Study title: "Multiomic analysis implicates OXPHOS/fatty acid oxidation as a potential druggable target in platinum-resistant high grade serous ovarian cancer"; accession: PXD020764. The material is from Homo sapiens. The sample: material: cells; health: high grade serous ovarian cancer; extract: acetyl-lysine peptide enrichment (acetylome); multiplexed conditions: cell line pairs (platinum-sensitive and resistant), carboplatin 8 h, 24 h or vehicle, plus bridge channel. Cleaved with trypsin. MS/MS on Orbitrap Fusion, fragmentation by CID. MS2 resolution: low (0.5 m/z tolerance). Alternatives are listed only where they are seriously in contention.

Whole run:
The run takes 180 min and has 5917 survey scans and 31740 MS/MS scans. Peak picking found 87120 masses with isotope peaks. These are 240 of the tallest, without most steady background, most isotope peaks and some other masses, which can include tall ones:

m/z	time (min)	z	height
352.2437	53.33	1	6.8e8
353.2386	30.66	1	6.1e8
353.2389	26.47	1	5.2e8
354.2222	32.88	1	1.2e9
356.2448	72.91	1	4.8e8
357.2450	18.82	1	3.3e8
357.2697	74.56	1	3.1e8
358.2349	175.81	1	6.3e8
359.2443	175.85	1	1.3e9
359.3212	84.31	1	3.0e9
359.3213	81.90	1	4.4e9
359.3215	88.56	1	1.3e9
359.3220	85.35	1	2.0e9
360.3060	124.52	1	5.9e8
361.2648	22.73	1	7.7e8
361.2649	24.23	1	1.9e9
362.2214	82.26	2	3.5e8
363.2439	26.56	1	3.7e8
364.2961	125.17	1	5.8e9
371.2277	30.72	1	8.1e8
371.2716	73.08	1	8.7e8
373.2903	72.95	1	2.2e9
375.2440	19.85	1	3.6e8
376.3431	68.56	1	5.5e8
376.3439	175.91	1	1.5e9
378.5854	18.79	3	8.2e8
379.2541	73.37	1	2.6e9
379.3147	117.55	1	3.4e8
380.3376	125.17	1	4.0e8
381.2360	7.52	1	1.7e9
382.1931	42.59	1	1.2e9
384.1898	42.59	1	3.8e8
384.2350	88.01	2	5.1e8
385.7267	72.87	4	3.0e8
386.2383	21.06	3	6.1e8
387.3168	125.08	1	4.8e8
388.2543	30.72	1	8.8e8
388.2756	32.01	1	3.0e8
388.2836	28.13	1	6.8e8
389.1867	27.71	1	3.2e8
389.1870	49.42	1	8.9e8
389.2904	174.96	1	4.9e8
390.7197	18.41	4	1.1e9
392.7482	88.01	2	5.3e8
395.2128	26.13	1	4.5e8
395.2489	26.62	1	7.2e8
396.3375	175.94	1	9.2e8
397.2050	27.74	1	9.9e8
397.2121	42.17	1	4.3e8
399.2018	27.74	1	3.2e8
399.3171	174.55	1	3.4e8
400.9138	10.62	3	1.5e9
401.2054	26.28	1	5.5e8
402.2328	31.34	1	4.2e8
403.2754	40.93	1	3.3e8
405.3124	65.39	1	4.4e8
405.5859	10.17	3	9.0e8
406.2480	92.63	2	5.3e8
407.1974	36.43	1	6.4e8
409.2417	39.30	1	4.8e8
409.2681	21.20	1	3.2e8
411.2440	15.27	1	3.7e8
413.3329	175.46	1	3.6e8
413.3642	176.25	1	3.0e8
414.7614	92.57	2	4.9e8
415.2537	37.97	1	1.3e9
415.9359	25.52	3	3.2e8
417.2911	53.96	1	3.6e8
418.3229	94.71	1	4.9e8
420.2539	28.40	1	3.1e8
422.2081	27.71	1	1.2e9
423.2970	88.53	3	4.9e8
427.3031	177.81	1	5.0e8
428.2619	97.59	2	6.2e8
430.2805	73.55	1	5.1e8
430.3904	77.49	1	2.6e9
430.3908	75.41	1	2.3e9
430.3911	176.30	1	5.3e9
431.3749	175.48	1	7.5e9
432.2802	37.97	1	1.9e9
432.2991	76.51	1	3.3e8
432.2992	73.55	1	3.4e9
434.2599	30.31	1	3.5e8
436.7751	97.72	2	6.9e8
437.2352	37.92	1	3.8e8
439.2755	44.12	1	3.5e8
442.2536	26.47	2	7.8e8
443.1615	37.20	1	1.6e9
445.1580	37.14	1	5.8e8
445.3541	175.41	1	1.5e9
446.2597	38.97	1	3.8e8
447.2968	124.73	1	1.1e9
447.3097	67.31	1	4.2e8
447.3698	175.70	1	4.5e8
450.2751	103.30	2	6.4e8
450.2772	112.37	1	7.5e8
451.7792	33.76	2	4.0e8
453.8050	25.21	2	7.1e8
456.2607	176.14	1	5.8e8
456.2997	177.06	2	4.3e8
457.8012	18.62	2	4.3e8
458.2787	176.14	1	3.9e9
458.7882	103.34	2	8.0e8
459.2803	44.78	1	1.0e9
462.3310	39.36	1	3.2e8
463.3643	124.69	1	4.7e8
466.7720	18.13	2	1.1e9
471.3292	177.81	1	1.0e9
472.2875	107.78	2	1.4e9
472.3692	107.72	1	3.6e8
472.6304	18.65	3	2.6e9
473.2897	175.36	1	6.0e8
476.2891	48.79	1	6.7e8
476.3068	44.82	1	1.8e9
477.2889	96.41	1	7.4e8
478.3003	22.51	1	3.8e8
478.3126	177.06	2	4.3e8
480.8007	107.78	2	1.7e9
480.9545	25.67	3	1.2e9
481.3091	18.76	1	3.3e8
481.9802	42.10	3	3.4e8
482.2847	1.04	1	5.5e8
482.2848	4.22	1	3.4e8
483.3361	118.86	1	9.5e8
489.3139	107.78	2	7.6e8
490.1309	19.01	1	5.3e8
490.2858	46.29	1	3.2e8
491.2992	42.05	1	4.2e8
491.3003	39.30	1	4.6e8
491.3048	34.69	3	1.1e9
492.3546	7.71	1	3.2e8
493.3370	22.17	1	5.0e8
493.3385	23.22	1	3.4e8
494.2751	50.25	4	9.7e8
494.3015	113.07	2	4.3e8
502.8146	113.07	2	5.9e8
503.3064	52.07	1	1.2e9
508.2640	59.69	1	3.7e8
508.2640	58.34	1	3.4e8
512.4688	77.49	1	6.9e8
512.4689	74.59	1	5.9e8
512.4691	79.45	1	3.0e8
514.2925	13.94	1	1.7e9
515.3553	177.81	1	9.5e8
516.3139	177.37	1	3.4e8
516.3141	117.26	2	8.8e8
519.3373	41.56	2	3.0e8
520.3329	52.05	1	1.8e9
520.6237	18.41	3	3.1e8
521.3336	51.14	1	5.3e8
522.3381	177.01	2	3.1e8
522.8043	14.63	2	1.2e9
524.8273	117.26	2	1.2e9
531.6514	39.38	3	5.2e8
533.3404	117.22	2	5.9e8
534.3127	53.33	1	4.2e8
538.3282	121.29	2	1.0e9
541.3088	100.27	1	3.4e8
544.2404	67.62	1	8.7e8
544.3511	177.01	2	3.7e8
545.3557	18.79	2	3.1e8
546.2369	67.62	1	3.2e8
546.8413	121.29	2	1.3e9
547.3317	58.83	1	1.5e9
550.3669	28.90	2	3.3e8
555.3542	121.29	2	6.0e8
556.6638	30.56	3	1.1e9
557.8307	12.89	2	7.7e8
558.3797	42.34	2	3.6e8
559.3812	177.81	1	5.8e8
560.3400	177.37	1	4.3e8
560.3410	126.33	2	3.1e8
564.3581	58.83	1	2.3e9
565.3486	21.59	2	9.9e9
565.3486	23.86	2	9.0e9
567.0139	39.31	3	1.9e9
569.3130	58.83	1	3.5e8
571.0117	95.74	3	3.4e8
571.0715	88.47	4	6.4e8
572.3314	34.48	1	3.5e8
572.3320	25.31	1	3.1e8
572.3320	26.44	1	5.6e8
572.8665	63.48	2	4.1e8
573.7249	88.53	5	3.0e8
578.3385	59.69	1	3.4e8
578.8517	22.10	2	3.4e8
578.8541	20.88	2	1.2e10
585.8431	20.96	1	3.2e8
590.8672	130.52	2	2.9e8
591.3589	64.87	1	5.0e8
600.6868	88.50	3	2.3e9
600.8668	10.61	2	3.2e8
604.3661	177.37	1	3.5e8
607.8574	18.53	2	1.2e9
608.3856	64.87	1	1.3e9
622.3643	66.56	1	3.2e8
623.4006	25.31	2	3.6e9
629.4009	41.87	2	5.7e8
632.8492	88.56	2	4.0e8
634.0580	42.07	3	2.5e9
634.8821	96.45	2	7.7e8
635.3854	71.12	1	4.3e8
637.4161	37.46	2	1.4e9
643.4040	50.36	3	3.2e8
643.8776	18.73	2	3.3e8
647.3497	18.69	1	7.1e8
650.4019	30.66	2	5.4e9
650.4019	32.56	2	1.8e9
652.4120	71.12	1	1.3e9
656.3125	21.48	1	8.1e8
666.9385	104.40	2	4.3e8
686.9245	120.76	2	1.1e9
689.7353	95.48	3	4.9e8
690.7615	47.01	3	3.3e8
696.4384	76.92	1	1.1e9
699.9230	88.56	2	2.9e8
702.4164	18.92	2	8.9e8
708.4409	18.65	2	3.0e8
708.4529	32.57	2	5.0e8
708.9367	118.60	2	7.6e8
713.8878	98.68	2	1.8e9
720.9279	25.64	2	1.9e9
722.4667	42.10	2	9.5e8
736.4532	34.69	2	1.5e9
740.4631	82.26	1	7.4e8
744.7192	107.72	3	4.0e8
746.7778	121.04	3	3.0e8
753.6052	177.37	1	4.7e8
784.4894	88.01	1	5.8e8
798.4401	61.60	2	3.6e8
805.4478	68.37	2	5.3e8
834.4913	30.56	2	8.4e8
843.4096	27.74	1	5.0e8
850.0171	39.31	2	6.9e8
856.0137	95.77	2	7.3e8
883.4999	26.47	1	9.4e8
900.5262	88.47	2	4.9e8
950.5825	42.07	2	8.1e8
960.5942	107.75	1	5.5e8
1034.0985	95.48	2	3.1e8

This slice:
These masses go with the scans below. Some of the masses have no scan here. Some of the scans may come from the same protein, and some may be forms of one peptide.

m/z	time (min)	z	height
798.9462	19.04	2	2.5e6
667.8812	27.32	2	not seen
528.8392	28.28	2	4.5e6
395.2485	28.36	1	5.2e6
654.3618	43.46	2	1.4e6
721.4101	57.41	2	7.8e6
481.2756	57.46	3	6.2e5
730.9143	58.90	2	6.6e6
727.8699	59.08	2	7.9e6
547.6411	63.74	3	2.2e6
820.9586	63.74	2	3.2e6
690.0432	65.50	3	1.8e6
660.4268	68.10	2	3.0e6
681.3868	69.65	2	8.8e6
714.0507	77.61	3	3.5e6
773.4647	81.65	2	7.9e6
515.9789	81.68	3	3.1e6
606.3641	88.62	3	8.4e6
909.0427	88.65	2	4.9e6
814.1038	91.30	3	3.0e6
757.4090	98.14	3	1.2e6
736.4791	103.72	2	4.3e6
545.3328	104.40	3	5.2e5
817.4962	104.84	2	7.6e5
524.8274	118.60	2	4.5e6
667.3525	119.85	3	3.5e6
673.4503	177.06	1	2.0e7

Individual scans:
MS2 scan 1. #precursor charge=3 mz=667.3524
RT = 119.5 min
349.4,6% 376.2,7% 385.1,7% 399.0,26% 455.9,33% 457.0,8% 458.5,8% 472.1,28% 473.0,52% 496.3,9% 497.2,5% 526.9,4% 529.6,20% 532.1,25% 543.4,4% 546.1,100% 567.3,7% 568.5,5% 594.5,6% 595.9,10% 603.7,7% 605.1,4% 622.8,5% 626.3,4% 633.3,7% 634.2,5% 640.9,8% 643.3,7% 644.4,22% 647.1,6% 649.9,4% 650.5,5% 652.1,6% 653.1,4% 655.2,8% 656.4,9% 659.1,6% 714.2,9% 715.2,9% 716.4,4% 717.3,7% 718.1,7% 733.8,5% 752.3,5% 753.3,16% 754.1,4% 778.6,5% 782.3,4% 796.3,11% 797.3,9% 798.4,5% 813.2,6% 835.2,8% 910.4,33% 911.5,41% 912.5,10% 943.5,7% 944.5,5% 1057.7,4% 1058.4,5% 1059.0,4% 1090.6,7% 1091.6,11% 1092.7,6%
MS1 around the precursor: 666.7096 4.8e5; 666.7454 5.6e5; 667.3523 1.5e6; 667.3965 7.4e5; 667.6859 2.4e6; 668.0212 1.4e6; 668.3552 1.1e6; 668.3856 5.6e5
Matches:
1. (+229.16)-HC(+57.02)LGVFFPVFAYASR: 99%
Assigned peaks:
* 496.3 = y4
* 567.3 = y5
* 714.2 = y6
* 910.4 = y8
* 455.9 = y8²⁺
* 529.6 = y9²⁺
* 796.3 = b5
* 943.5 = b6
* 472.1 = b6²⁺
* 1090.6 = b7
* 546.1 = b7²⁺
* 717.3 = b10²⁺
* 753.3 = b11²⁺
* 399.0 = b5²⁺ or y7-NH3²⁺

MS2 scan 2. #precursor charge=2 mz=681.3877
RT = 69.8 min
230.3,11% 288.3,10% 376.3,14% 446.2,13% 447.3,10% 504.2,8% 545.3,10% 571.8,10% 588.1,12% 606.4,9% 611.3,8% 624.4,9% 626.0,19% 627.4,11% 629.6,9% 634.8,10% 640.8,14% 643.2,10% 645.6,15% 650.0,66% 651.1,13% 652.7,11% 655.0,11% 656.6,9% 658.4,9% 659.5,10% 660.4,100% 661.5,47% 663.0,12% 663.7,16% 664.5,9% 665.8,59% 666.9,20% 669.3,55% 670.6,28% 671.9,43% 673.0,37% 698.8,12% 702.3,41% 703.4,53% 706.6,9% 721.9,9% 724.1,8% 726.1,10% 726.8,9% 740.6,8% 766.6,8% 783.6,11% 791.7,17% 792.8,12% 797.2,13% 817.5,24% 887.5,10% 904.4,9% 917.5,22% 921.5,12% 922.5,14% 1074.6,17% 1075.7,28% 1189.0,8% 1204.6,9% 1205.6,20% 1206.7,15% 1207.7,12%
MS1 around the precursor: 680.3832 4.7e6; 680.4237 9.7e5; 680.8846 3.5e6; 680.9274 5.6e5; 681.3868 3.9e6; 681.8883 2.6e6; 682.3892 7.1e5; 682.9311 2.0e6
Matches:
1. (+229.16)-SEVDMLK(+42.01)IR: 99%
Assigned peaks:
* 288.3 = y2
* 702.3 = y5
* 817.5 = y6
* 446.2 = b2
* 545.3 = b3
* 660.4 = b4
* 904.4 = b6
* 1074.6 = b7
* 671.9 = parent-H2O²⁺
* 661.5 = b4 isotope

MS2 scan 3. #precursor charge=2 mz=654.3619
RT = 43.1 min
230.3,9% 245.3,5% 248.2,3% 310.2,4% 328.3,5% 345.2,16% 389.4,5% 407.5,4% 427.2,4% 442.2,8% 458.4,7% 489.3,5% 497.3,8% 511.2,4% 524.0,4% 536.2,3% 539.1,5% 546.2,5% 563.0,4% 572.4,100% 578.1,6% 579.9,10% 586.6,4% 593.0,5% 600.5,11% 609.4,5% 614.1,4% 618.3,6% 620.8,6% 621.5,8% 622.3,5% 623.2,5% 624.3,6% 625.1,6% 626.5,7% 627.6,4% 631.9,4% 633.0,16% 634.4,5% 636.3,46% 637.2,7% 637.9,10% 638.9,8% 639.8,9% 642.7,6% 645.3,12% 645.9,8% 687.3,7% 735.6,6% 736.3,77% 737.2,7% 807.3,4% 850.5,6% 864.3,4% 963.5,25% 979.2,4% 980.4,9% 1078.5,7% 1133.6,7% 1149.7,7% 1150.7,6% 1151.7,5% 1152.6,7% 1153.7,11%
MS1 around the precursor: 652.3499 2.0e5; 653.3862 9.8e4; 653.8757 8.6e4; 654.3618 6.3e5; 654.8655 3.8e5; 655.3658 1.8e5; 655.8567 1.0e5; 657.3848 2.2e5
Matches:
1. (+229.16)-DLYDAGVK(+42.01)R: 99%
Assigned peaks:
* 572.4 = y5
* 850.5 = y7
* 458.4 = b2
* 621.5 = b3
* 736.3 = b4
* 1133.6 = b8
* 328.3 = y2-NH3
* 427.2 = y3-NH3
* 345.2 = b1 or y2
* 963.5 = y8 or b7
* 645.3 = parent-H2O²⁺
* 737.2 = b4 isotope

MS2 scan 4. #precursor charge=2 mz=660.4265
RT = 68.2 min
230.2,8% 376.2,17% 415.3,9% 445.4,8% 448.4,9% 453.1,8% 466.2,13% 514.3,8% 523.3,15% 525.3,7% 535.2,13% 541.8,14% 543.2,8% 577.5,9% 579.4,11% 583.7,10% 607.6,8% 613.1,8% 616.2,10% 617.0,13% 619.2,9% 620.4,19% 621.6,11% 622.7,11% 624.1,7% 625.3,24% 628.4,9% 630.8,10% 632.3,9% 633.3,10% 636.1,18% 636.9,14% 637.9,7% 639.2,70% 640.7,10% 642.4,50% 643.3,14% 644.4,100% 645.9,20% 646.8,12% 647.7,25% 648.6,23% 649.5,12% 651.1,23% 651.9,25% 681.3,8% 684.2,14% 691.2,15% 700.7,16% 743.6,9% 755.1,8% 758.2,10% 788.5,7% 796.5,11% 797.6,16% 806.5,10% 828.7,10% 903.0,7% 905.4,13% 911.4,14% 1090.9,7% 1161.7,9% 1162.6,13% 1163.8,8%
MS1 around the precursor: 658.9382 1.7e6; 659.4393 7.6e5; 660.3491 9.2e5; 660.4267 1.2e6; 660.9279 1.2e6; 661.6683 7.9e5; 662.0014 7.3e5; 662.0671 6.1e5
Matches:
1. (+229.16)-ANVK(+42.01)IFK(+229.16): 90%
Assigned peaks:
* 376.2 = y1
* 523.3 = y2
* 636.1 = y3
* 806.5 = y4
* 905.4 = y5
* 415.3 = b2
* 514.3 = b3
* 684.2 = b4
* 797.6 = b5
* 619.2 = y3-NH3
* 788.5 = y4-H2O

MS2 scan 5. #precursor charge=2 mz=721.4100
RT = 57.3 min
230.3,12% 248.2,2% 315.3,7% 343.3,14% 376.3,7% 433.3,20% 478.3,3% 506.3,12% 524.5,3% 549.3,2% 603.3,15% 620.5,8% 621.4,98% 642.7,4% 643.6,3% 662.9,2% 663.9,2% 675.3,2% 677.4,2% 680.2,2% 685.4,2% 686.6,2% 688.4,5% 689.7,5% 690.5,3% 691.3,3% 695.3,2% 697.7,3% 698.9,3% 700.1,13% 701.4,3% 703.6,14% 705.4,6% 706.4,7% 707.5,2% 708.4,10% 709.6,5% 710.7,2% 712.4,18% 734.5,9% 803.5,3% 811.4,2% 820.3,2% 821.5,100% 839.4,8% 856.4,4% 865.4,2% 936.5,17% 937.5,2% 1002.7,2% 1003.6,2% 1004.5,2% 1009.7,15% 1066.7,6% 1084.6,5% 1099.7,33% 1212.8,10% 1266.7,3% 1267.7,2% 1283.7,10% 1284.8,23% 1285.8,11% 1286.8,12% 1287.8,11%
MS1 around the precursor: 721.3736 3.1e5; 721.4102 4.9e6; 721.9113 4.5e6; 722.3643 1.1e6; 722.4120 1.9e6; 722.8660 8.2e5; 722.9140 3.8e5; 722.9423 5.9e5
Matches:
1. (+229.16)-LYDSMK(+42.01)GK(+229.16): 99%
Assigned peaks:
* 376.3 = y1
* 433.3 = y2
* 734.5 = y4
* 821.5 = y5
* 936.5 = y6
* 1099.7 = y7
* 343.3 = b1
* 506.3 = b2
* 621.4 = b3
* 708.4 = b4
* 839.4 = b5
* 1009.7 = b6
* 1066.7 = b7
* 803.5 = y5-H2O
* 315.3 = a1
* 478.3 = a2
* 811.4 = a5
* 603.3 = b3-H2O or y3
* 712.4 = parent-H2O²⁺
* 709.6 = b4 isotope
* 937.5 = y6 isotope

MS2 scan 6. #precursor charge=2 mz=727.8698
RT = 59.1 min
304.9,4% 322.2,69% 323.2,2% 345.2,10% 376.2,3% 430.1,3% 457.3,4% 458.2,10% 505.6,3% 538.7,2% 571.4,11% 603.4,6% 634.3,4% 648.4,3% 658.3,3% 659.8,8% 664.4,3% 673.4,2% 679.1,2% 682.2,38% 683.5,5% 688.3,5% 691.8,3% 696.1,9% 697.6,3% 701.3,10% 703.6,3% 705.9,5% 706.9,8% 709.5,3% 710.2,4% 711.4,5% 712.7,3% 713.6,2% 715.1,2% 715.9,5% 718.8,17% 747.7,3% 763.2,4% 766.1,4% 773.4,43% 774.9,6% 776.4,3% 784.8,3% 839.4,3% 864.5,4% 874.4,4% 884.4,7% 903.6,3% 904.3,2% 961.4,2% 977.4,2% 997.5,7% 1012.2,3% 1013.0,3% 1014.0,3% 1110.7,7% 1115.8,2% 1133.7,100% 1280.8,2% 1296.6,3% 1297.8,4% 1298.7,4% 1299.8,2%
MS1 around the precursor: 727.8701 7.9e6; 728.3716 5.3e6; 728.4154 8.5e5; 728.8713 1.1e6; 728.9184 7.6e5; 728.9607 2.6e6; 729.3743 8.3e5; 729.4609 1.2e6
Matches:
1. (+229.16)-DIISDTSGDFR: 99%
Assigned peaks:
* 322.2 = y2
* 682.2 = y6
* 884.4 = y8
* 997.5 = y9
* 345.2 = b1
* 458.2 = b2
* 571.4 = b3
* 658.3 = b4
* 773.4 = b5
* 961.4 = b7
* 1133.7 = b9
* 718.8 = parent-H2O²⁺

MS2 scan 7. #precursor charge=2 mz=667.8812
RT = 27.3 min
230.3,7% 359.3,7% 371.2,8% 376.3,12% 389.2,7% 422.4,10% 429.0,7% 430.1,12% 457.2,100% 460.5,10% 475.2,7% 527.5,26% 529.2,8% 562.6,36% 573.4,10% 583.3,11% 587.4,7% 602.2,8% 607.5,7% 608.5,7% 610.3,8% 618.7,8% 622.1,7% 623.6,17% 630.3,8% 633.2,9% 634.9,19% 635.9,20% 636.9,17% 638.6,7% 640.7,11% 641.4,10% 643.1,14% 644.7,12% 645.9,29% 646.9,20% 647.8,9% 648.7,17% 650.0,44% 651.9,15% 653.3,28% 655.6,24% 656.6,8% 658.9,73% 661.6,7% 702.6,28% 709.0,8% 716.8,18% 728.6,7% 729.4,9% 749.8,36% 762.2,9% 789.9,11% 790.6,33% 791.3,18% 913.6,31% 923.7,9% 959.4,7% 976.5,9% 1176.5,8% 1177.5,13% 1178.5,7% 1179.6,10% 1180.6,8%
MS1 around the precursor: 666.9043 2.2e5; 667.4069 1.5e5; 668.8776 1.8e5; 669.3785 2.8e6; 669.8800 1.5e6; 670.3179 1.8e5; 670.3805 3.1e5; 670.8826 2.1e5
Matches:
1. (+229.16)-ETIEQEK(+229.16): 40%
Assigned peaks:
* 376.3 = y1
* 633.2 = y3
* 762.2 = y4
* 976.5 = y6
* 573.4 = b3
* 658.9 = parent-H2O²⁺

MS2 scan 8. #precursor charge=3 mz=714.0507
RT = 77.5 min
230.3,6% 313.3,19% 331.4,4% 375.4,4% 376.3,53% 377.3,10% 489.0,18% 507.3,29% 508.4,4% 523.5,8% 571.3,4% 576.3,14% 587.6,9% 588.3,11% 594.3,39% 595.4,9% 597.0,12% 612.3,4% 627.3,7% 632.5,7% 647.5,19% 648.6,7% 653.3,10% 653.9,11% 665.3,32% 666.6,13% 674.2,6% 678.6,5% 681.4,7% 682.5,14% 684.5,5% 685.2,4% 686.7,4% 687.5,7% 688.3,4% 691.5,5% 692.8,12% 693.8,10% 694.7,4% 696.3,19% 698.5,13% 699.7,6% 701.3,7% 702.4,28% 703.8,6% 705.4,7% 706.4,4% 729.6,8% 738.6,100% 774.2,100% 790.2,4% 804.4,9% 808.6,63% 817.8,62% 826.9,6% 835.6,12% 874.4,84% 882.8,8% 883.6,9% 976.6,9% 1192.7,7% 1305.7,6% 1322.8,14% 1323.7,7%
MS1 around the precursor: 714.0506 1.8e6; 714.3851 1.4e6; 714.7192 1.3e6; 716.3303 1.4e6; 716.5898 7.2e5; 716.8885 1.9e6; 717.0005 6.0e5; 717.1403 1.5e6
Matches:
1. (+229.16)-TPAQYDASELK(+42.01)ASMK(+229.16): 99%
Assigned peaks:
* 376.3 = y1
* 507.3 = y2
* 594.3 = y3
* 665.3 = y4
* 835.6 = y5
* 627.3 = b4
* 976.6 = b7
* 489.0 = b7²⁺
* 1192.7 = b9
* 597.0 = b9²⁺
* 1305.7 = b10
* 653.3 = b10²⁺
* 738.6 = b11²⁺
* 774.2 = b12²⁺
* 817.8 = b13²⁺
* 882.8 = b14²⁺
* 576.3 = y3-H2O
* 523.5 = b8-H2O²⁺
* 729.6 = b11-H2O²⁺
* 808.6 = b13-H2O²⁺
* 588.3 = b9-H2O²⁺ or b9-NH3²⁺
* 874.4 = b14-NH3²⁺ or b14-H2O²⁺
* 377.3 = y1 isotope
* 508.4 = y2 isotope
* 595.4 = y3 isotope

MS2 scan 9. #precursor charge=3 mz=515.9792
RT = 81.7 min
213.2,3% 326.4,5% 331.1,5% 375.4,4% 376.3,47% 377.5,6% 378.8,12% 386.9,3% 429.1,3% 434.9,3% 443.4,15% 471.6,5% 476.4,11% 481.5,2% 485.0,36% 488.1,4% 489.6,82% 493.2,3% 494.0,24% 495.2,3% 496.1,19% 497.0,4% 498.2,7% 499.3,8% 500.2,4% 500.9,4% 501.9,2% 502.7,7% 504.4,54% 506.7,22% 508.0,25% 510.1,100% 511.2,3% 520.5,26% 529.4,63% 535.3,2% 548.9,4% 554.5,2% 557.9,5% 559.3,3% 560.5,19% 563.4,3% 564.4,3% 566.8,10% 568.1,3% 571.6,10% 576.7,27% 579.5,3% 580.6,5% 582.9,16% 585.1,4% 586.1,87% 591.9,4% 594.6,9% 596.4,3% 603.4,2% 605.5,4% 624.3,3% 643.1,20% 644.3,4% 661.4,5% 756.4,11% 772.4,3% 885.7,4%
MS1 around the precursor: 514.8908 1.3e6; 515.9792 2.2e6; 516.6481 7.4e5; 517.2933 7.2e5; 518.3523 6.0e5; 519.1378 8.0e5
Matches:
1. (+229.16)-DALNIETAIK(+229.16): 99%
Assigned peaks:
* 376.3 = y1
* 560.5 = y3
* 756.4 = b5
* 378.8 = b5²⁺
* 494.0 = b7²⁺
* 586.1 = b9²⁺
* 485.0 = b7-H2O²⁺
* 520.5 = b8-H2O²⁺
* 443.4 = b6²⁺ or y6-H2O²⁺
* 529.4 = b3 or b8²⁺
* 377.5 = y1 isotope

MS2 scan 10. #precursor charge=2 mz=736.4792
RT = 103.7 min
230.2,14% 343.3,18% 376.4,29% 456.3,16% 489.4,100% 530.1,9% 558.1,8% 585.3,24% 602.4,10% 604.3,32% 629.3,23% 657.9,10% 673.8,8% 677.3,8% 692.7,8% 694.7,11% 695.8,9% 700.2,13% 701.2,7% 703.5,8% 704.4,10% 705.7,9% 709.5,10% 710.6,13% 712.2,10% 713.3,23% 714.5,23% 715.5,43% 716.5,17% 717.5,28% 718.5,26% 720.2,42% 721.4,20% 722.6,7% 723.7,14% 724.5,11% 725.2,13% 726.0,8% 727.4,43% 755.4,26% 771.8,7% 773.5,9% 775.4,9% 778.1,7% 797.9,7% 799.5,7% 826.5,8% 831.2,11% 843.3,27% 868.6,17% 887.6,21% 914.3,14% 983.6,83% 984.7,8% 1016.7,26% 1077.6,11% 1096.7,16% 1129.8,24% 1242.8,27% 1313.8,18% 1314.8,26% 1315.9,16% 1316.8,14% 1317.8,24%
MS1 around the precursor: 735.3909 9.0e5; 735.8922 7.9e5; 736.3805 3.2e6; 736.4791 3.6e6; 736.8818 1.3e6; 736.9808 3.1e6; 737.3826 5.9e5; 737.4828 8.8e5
Matches:
1. (+229.16)-LIEK(+42.01)LDIK(+229.16): 99%
Assigned peaks:
* 376.4 = y1
* 489.4 = y2
* 604.3 = y3
* 717.5 = y4
* 887.6 = y5
* 1016.7 = y6
* 1129.8 = y7
* 343.3 = b1
* 456.3 = b2
* 585.3 = b3
* 868.6 = b5
* 983.6 = b6
* 1096.7 = b7
* 727.4 = parent-H2O²⁺
* 984.7 = b6 isotope

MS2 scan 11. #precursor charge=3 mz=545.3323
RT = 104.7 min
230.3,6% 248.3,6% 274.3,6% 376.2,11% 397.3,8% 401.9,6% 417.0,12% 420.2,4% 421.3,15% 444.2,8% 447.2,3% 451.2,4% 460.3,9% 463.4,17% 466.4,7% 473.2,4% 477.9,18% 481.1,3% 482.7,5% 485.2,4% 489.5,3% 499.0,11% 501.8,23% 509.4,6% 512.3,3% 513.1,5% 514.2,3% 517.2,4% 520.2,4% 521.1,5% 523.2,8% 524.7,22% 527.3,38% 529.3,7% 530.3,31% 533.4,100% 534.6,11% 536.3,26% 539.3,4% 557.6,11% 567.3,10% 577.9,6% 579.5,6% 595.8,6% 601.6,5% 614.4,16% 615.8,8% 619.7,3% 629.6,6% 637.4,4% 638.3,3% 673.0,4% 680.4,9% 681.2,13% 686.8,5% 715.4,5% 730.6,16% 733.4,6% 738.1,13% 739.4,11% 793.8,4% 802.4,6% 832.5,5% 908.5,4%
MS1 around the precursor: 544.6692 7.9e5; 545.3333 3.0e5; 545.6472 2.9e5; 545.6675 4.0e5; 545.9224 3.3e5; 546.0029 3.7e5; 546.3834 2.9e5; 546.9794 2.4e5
Matches:
1. (+229.16)-VFSGLVSTGLK(+42.01)VR: 99%
Assigned peaks:
* 444.2 = y3
* 614.4 = y5
* 802.4 = y7
* 401.9 = y7²⁺
* 536.3 = y10²⁺
* 733.4 = b5
* 832.5 = b6
* 417.0 = b6²⁺
* 460.3 = b7²⁺
* 681.2 = b11²⁺
* 730.6 = b12²⁺
* 499.0 = y9-H2O²⁺
* 527.3 = y10-H2O²⁺
* 501.8 = b8-H2O²⁺
* 530.3 = b9-H2O²⁺

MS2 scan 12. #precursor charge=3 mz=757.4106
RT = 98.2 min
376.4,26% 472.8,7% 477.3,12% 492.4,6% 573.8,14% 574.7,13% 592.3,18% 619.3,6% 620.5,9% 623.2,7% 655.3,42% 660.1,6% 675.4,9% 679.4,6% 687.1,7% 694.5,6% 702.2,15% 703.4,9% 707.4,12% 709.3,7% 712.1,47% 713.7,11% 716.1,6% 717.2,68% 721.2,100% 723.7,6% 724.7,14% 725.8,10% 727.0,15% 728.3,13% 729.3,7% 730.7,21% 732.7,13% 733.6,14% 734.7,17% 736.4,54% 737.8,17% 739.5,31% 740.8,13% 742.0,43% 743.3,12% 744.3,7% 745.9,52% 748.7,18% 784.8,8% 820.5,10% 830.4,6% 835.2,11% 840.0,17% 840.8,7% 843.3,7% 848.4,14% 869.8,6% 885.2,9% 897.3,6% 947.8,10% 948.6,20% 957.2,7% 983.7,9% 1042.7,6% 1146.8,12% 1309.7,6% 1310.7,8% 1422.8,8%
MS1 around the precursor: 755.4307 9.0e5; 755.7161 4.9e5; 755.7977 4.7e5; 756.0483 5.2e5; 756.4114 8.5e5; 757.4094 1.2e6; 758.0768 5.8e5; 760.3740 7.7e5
Matches:
1. (+229.16)-YGK(+42.01)SLYYYIQQDTK(+229.16): 99%
Assigned peaks:
* 376.4 = y1
* 477.3 = y2
* 592.3 = y3
* 848.4 = y5
* 620.5 = b3
* 707.4 = b4
* 820.5 = b5
* 983.7 = b6
* 492.4 = b6²⁺
* 573.8 = b7²⁺
* 1309.7 = b8
* 655.3 = b8²⁺
* 1422.8 = b9
* 712.1 = b9²⁺
* 840.0 = b11²⁺
* 897.3 = b12²⁺
* 947.8 = b13²⁺
* 830.4 = y5-H2O
* 679.4 = a4

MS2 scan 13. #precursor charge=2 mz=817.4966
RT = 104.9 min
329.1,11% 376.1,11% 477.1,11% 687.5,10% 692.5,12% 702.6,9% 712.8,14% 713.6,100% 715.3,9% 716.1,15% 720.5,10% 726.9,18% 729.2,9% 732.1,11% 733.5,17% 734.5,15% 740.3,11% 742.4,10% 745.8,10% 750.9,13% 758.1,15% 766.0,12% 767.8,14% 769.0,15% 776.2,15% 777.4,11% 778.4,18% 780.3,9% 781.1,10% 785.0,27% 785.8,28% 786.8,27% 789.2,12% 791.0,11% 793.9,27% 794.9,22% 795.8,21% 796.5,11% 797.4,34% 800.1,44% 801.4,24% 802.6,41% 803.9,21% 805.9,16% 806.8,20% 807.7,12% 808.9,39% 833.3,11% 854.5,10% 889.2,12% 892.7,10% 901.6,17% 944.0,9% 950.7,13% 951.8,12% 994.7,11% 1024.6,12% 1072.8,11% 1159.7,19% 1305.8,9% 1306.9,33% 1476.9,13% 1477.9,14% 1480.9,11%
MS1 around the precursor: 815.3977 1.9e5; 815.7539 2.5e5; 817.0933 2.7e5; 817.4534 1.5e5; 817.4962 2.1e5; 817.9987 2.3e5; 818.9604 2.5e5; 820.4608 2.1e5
Matches:
1. (+229.16)-VFSGLVSTGLK(+42.01)VR: 90%
Assigned peaks:
* 802.6 = y7
* 901.6 = y8
* 1305.8 = y12
* 329.1 = b1
* 733.5 = b5
* 715.3 = y6 or b5-H2O
* 808.9 = parent-H2O²⁺

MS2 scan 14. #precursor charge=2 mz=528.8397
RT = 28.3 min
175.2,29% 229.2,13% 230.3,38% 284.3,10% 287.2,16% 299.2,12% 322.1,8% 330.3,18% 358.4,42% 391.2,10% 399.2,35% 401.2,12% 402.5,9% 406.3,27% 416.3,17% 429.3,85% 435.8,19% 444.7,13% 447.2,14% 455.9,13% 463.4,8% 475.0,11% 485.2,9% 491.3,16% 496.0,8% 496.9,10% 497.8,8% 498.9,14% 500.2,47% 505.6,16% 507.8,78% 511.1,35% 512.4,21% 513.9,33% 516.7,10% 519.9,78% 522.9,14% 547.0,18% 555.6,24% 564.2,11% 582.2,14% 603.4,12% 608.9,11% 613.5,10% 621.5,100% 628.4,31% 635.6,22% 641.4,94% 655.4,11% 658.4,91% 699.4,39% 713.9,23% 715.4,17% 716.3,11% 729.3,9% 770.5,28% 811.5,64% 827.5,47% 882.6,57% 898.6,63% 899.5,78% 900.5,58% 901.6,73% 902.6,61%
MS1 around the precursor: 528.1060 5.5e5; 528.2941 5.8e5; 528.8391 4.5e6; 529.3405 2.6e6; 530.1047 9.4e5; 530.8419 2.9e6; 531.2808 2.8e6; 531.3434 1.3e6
Matches:
1. (+229.16)-GAAVIK(+42.01)AR: 99%
Assigned peaks:
* 175.2 = y1
* 416.3 = y3
* 628.4 = y5
* 699.4 = y6
* 770.5 = y7
* 287.2 = b1
* 429.3 = b3
* 641.4 = b5
* 811.5 = b6
* 882.6 = b7
* 330.3 = a2
* 401.2 = a3
* 519.9 = parent-H2O²⁺

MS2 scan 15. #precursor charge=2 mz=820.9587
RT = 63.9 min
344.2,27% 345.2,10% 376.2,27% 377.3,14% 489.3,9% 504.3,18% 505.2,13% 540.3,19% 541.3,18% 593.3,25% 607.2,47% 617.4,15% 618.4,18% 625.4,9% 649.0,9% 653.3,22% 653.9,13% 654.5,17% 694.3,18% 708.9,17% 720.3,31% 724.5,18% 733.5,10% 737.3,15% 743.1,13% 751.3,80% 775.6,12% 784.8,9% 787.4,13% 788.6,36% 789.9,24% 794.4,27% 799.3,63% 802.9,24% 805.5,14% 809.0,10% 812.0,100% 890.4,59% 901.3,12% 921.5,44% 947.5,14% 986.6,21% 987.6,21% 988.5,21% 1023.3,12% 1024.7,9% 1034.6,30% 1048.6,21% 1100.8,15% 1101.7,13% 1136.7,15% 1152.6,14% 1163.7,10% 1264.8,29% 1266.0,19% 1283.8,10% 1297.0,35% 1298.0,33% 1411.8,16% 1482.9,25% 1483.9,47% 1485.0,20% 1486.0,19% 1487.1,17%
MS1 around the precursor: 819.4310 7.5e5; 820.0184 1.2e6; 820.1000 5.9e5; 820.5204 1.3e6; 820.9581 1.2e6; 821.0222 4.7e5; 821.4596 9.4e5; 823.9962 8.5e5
Matches:
1. (+229.16)-FTELK(+42.01)GTGC(+57.02)K(+229.16): 99%
Assigned peaks:
* 376.2 = y1
* 593.3 = y3
* 694.3 = y4
* 751.3 = y5
* 921.5 = y6
* 1034.6 = y7
* 1163.7 = y8
* 1264.8 = y9
* 607.2 = b3
* 720.3 = b4
* 890.4 = b5
* 947.5 = b6
* 1048.6 = b7
* 812.0 = parent-H2O²⁺
* 1266.0 = y9 isotope

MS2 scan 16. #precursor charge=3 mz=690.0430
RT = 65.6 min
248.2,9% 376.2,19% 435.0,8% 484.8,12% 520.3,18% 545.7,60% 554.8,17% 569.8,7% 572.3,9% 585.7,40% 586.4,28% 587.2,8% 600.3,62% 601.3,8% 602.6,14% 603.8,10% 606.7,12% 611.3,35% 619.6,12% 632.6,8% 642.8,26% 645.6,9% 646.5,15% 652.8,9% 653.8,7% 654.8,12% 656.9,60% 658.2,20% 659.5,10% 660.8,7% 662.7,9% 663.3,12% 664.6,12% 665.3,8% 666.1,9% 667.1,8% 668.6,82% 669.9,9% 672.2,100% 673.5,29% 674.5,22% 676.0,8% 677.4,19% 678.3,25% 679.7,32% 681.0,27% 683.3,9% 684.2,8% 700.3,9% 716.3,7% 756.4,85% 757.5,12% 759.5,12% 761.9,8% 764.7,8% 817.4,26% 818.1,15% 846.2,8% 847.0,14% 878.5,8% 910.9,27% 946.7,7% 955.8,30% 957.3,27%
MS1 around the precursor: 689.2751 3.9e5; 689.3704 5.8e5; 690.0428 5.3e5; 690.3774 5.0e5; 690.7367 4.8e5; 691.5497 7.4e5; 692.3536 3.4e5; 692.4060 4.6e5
Matches:
1. (+229.16)-DLEEDHAC(+57.02)IPIK(+42.01)K(+229.16): 99%
Assigned peaks:
* 376.2 = y1
* 659.5 = y3
* 756.4 = y4
* 619.6 = y8²⁺
* 677.4 = y9²⁺
* 716.3 = b4
* 484.8 = b6²⁺
* 520.3 = b7²⁺
* 600.3 = b8²⁺
* 656.9 = b9²⁺
* 761.9 = b11²⁺
* 847.0 = b12²⁺
* 757.5 = y4 isotope

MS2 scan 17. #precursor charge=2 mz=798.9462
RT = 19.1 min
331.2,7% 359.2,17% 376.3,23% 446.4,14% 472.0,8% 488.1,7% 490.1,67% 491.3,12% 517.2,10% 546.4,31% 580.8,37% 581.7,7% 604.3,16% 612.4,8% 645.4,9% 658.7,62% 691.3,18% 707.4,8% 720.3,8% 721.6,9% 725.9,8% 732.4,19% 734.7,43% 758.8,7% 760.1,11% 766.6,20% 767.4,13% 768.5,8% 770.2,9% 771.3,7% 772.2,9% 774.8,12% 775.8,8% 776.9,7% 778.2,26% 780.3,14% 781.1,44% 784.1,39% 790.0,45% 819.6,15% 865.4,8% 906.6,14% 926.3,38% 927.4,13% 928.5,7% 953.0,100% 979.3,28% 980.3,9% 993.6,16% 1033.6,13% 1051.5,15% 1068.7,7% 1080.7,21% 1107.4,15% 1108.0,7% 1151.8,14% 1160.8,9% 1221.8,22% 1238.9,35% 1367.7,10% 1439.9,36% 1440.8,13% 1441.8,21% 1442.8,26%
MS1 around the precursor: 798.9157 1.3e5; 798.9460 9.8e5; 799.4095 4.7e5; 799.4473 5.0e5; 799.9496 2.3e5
Matches:
1. (+229.16)-ESASSSSSVK(+42.01)K(+229.16): 99%
Assigned peaks:
* 376.3 = y1
* 546.4 = y2
* 645.4 = y3
* 732.4 = y4
* 819.6 = y5
* 906.6 = y6
* 993.6 = y7
* 1080.7 = y8
* 1238.9 = y10
* 359.2 = b1
* 446.4 = b2
* 517.2 = b3
* 604.3 = b4
* 691.3 = b5
* 865.4 = b7
* 1051.5 = b9
* 331.2 = a1
* 790.0 = parent-H2O²⁺

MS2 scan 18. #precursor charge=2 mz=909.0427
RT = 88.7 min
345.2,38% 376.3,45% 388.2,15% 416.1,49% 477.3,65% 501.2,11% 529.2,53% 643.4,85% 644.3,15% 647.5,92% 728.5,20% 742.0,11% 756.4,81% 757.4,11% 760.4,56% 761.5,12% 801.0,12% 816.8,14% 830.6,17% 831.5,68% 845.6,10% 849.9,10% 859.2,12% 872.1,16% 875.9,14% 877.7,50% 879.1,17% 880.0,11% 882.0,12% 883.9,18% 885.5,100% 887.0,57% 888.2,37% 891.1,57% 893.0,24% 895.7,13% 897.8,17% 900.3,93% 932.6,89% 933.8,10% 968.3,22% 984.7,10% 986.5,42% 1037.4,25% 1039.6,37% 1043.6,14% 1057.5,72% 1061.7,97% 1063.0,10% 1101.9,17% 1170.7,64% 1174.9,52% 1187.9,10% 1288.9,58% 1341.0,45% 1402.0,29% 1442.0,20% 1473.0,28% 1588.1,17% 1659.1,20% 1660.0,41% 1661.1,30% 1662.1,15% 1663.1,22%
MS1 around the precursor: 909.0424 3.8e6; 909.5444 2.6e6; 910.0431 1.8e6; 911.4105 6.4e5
Compared with scan 9, the neutral mass is about 271.16 Da heavier. Recurring here: that scan's b5 and y1. Moved by the same mass: scan 9's y3 to 831.5 (y5 here).
Matches:
1. (+229.16)-DALNIETAIK(+42.01)TK(+229.16): 99%
Assigned peaks:
* 376.3 = y1
* 477.3 = y2
* 647.5 = y3
* 760.4 = y4
* 831.5 = y5
* 932.6 = y6
* 1061.7 = y7
* 1174.9 = y8
* 1288.9 = y9
* 1402.0 = y10
* 1473.0 = y11
* 345.2 = b1
* 416.1 = b2
* 529.2 = b3
* 643.4 = b4
* 756.4 = b5
* 885.5 = b6
* 986.5 = b7
* 1057.5 = b8
* 1170.7 = b9
* 1043.6 = y7-H2O
* 388.2 = a2
* 728.5 = a5
* 900.3 = parent-H2O²⁺
* 644.3 = b4 isotope
* 757.4 = b5 isotope
* 761.5 = y4 isotope
* 933.8 = y6 isotope

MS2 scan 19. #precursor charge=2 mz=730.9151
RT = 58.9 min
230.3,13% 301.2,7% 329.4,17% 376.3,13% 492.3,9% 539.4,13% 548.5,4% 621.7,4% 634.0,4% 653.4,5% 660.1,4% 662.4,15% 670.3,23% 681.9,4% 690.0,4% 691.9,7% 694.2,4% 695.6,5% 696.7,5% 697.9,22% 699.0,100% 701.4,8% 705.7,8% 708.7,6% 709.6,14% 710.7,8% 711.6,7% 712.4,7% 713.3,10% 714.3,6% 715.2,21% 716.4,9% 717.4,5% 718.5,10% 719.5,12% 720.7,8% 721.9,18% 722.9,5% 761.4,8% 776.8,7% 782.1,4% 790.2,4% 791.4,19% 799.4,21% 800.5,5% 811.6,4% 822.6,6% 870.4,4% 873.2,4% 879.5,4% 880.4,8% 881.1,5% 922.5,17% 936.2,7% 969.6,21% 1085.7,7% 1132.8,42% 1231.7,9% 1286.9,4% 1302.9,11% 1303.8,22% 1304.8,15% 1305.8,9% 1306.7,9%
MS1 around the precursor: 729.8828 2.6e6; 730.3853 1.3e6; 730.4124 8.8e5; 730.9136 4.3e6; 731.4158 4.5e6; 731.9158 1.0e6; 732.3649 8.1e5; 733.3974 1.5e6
Matches:
1. (+229.16)-VYK(+42.01)EMYK(+229.16): 99%
Assigned peaks:
* 376.3 = y1
* 539.4 = y2
* 670.3 = y3
* 799.4 = y4
* 969.6 = y5
* 1132.8 = y6
* 329.4 = b1
* 492.3 = b2
* 662.4 = b3
* 791.4 = b4
* 922.5 = b5
* 1085.7 = b6
* 653.4 = y3-NH3
* 301.2 = a1
* 721.9 = parent-H2O²⁺
* 800.5 = y4 isotope

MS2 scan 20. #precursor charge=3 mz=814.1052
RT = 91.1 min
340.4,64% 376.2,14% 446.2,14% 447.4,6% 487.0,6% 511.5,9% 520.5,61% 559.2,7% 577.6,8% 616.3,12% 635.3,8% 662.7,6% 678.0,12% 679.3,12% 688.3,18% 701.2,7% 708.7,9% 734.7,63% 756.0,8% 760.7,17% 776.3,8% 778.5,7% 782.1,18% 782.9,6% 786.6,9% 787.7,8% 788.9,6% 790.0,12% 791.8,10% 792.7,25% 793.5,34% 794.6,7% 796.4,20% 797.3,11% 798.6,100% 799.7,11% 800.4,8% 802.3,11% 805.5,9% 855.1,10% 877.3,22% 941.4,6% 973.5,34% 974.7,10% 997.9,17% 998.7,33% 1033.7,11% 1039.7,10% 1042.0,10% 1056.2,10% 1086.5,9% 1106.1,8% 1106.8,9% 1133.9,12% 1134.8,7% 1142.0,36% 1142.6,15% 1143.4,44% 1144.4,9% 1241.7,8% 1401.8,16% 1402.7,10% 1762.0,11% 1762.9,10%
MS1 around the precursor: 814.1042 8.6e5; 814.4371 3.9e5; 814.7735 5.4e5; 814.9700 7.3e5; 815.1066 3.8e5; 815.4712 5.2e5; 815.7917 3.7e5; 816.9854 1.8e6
Matches:
1. (+229.16)-TDLEK(+42.01)DIISDTSGDFRK(+229.16): 99%
Assigned peaks:
* 376.2 = y1
* 679.3 = y3
* 340.4 = y3²⁺
* 1039.7 = y7
* 520.5 = y7²⁺
* 577.6 = y8²⁺
* 1241.7 = y9
* 678.0 = y10²⁺
* 734.7 = y11²⁺
* 791.8 = y12²⁺
* 877.3 = y13²⁺
* 941.4 = y14²⁺
* 997.9 = y15²⁺
* 446.2 = b2
* 559.2 = b3
* 688.3 = b4
* 973.5 = b6
* 487.0 = b6²⁺
* 1086.5 = b7
* 1401.8 = b10
* 701.2 = b10²⁺
* 1762.0 = b14
* 776.3 = y4-H2O
* 786.6 = b12-H2O²⁺
* 635.3 = b9-NH3²⁺ or b9-H2O²⁺
* 974.7 = b6 isotope
* 1402.7 = b10 isotope
* 1762.9 = b14 isotope

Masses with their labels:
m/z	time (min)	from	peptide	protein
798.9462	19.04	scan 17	(+229.16)-ESASSSSSVK(+42.01)K(+229.16)	DMAP1
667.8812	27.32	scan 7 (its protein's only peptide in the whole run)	(+229.16)-ETIEQEK(+229.16) (only a guess)	TMSB4X (or a close relative), if the peptide is right (rests on one peptide)
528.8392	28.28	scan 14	(+229.16)-GAAVIK(+42.01)AR	MDH1
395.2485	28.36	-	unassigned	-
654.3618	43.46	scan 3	(+229.16)-DLYDAGVK(+42.01)R	ANXA2 (or a close relative)
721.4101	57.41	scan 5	(+229.16)-LYDSMK(+42.01)GK(+229.16)	ANXA2 (or a close relative)
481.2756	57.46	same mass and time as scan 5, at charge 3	(+229.16)-LYDSMK(+42.01)GK(+229.16)	ANXA2 (or a close relative)
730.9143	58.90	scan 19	(+229.16)-VYK(+42.01)EMYK(+229.16)	ANXA2 (or a close relative)
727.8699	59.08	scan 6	(+229.16)-DIISDTSGDFR	ANXA2 (or a close relative)
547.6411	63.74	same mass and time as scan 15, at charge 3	(+229.16)-FTELK(+42.01)GTGC(+57.02)K(+229.16)	SEPHS1
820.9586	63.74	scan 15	(+229.16)-FTELK(+42.01)GTGC(+57.02)K(+229.16)	SEPHS1
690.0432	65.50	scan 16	(+229.16)-DLEEDHAC(+57.02)IPIK(+42.01)K(+229.16)	EEF2
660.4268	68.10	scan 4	(+229.16)-ANVK(+42.01)IFK(+229.16)	MDH1
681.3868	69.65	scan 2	(+229.16)-SEVDMLK(+42.01)IR	ANXA2 (or a close relative)
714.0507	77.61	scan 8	(+229.16)-TPAQYDASELK(+42.01)ASMK(+229.16)	ANXA2 (or a close relative)
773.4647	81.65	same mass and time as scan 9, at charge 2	(+229.16)-DALNIETAIK(+229.16)	ANXA2 (or a close relative)
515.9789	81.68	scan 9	(+229.16)-DALNIETAIK(+229.16)	ANXA2 (or a close relative)
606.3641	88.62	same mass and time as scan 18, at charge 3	(+229.16)-DALNIETAIK(+42.01)TK(+229.16)	ANXA2 (or a close relative)
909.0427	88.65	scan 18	(+229.16)-DALNIETAIK(+42.01)TK(+229.16)	ANXA2 (or a close relative)
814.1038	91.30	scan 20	(+229.16)-TDLEK(+42.01)DIISDTSGDFRK(+229.16)	ANXA2 (or a close relative)
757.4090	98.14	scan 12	(+229.16)-YGK(+42.01)SLYYYIQQDTK(+229.16)	ANXA2 (or a close relative)
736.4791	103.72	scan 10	(+229.16)-LIEK(+42.01)LDIK(+229.16)	EEF2
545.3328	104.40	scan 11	(+229.16)-VFSGLVSTGLK(+42.01)VR	EEF2
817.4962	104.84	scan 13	(+229.16)-VFSGLVSTGLK(+42.01)VR	EEF2
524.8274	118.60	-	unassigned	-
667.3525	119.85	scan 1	(+229.16)-HC(+57.02)LGVFFPVFAYASR	NCAPG
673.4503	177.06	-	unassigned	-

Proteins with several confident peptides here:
- Scans 2, 3, 5, 6, 8, 9, 12, 18, 19 and 20: 10 peptides of Annexin A2 (ANXA2, P07355). These scans cover residues 38-49, 105-119, 146-169, 197-205, 274-281, 296-304 and 311-324 of its 339 residues. Each could also come from a close relative.
- Scans 4 and 14: 2 peptides of Malate dehydrogenase, cytoplasmic (MDH1, P40925). These scans cover residues 104-110 and 231-238 of its 334 residues.
- Scans 10, 11, 13 and 16: 3 peptides of Elongation factor 2 (EEF2, P13639). These scans cover residues 315-322, 416-428 and 560-572 of its 858 residues.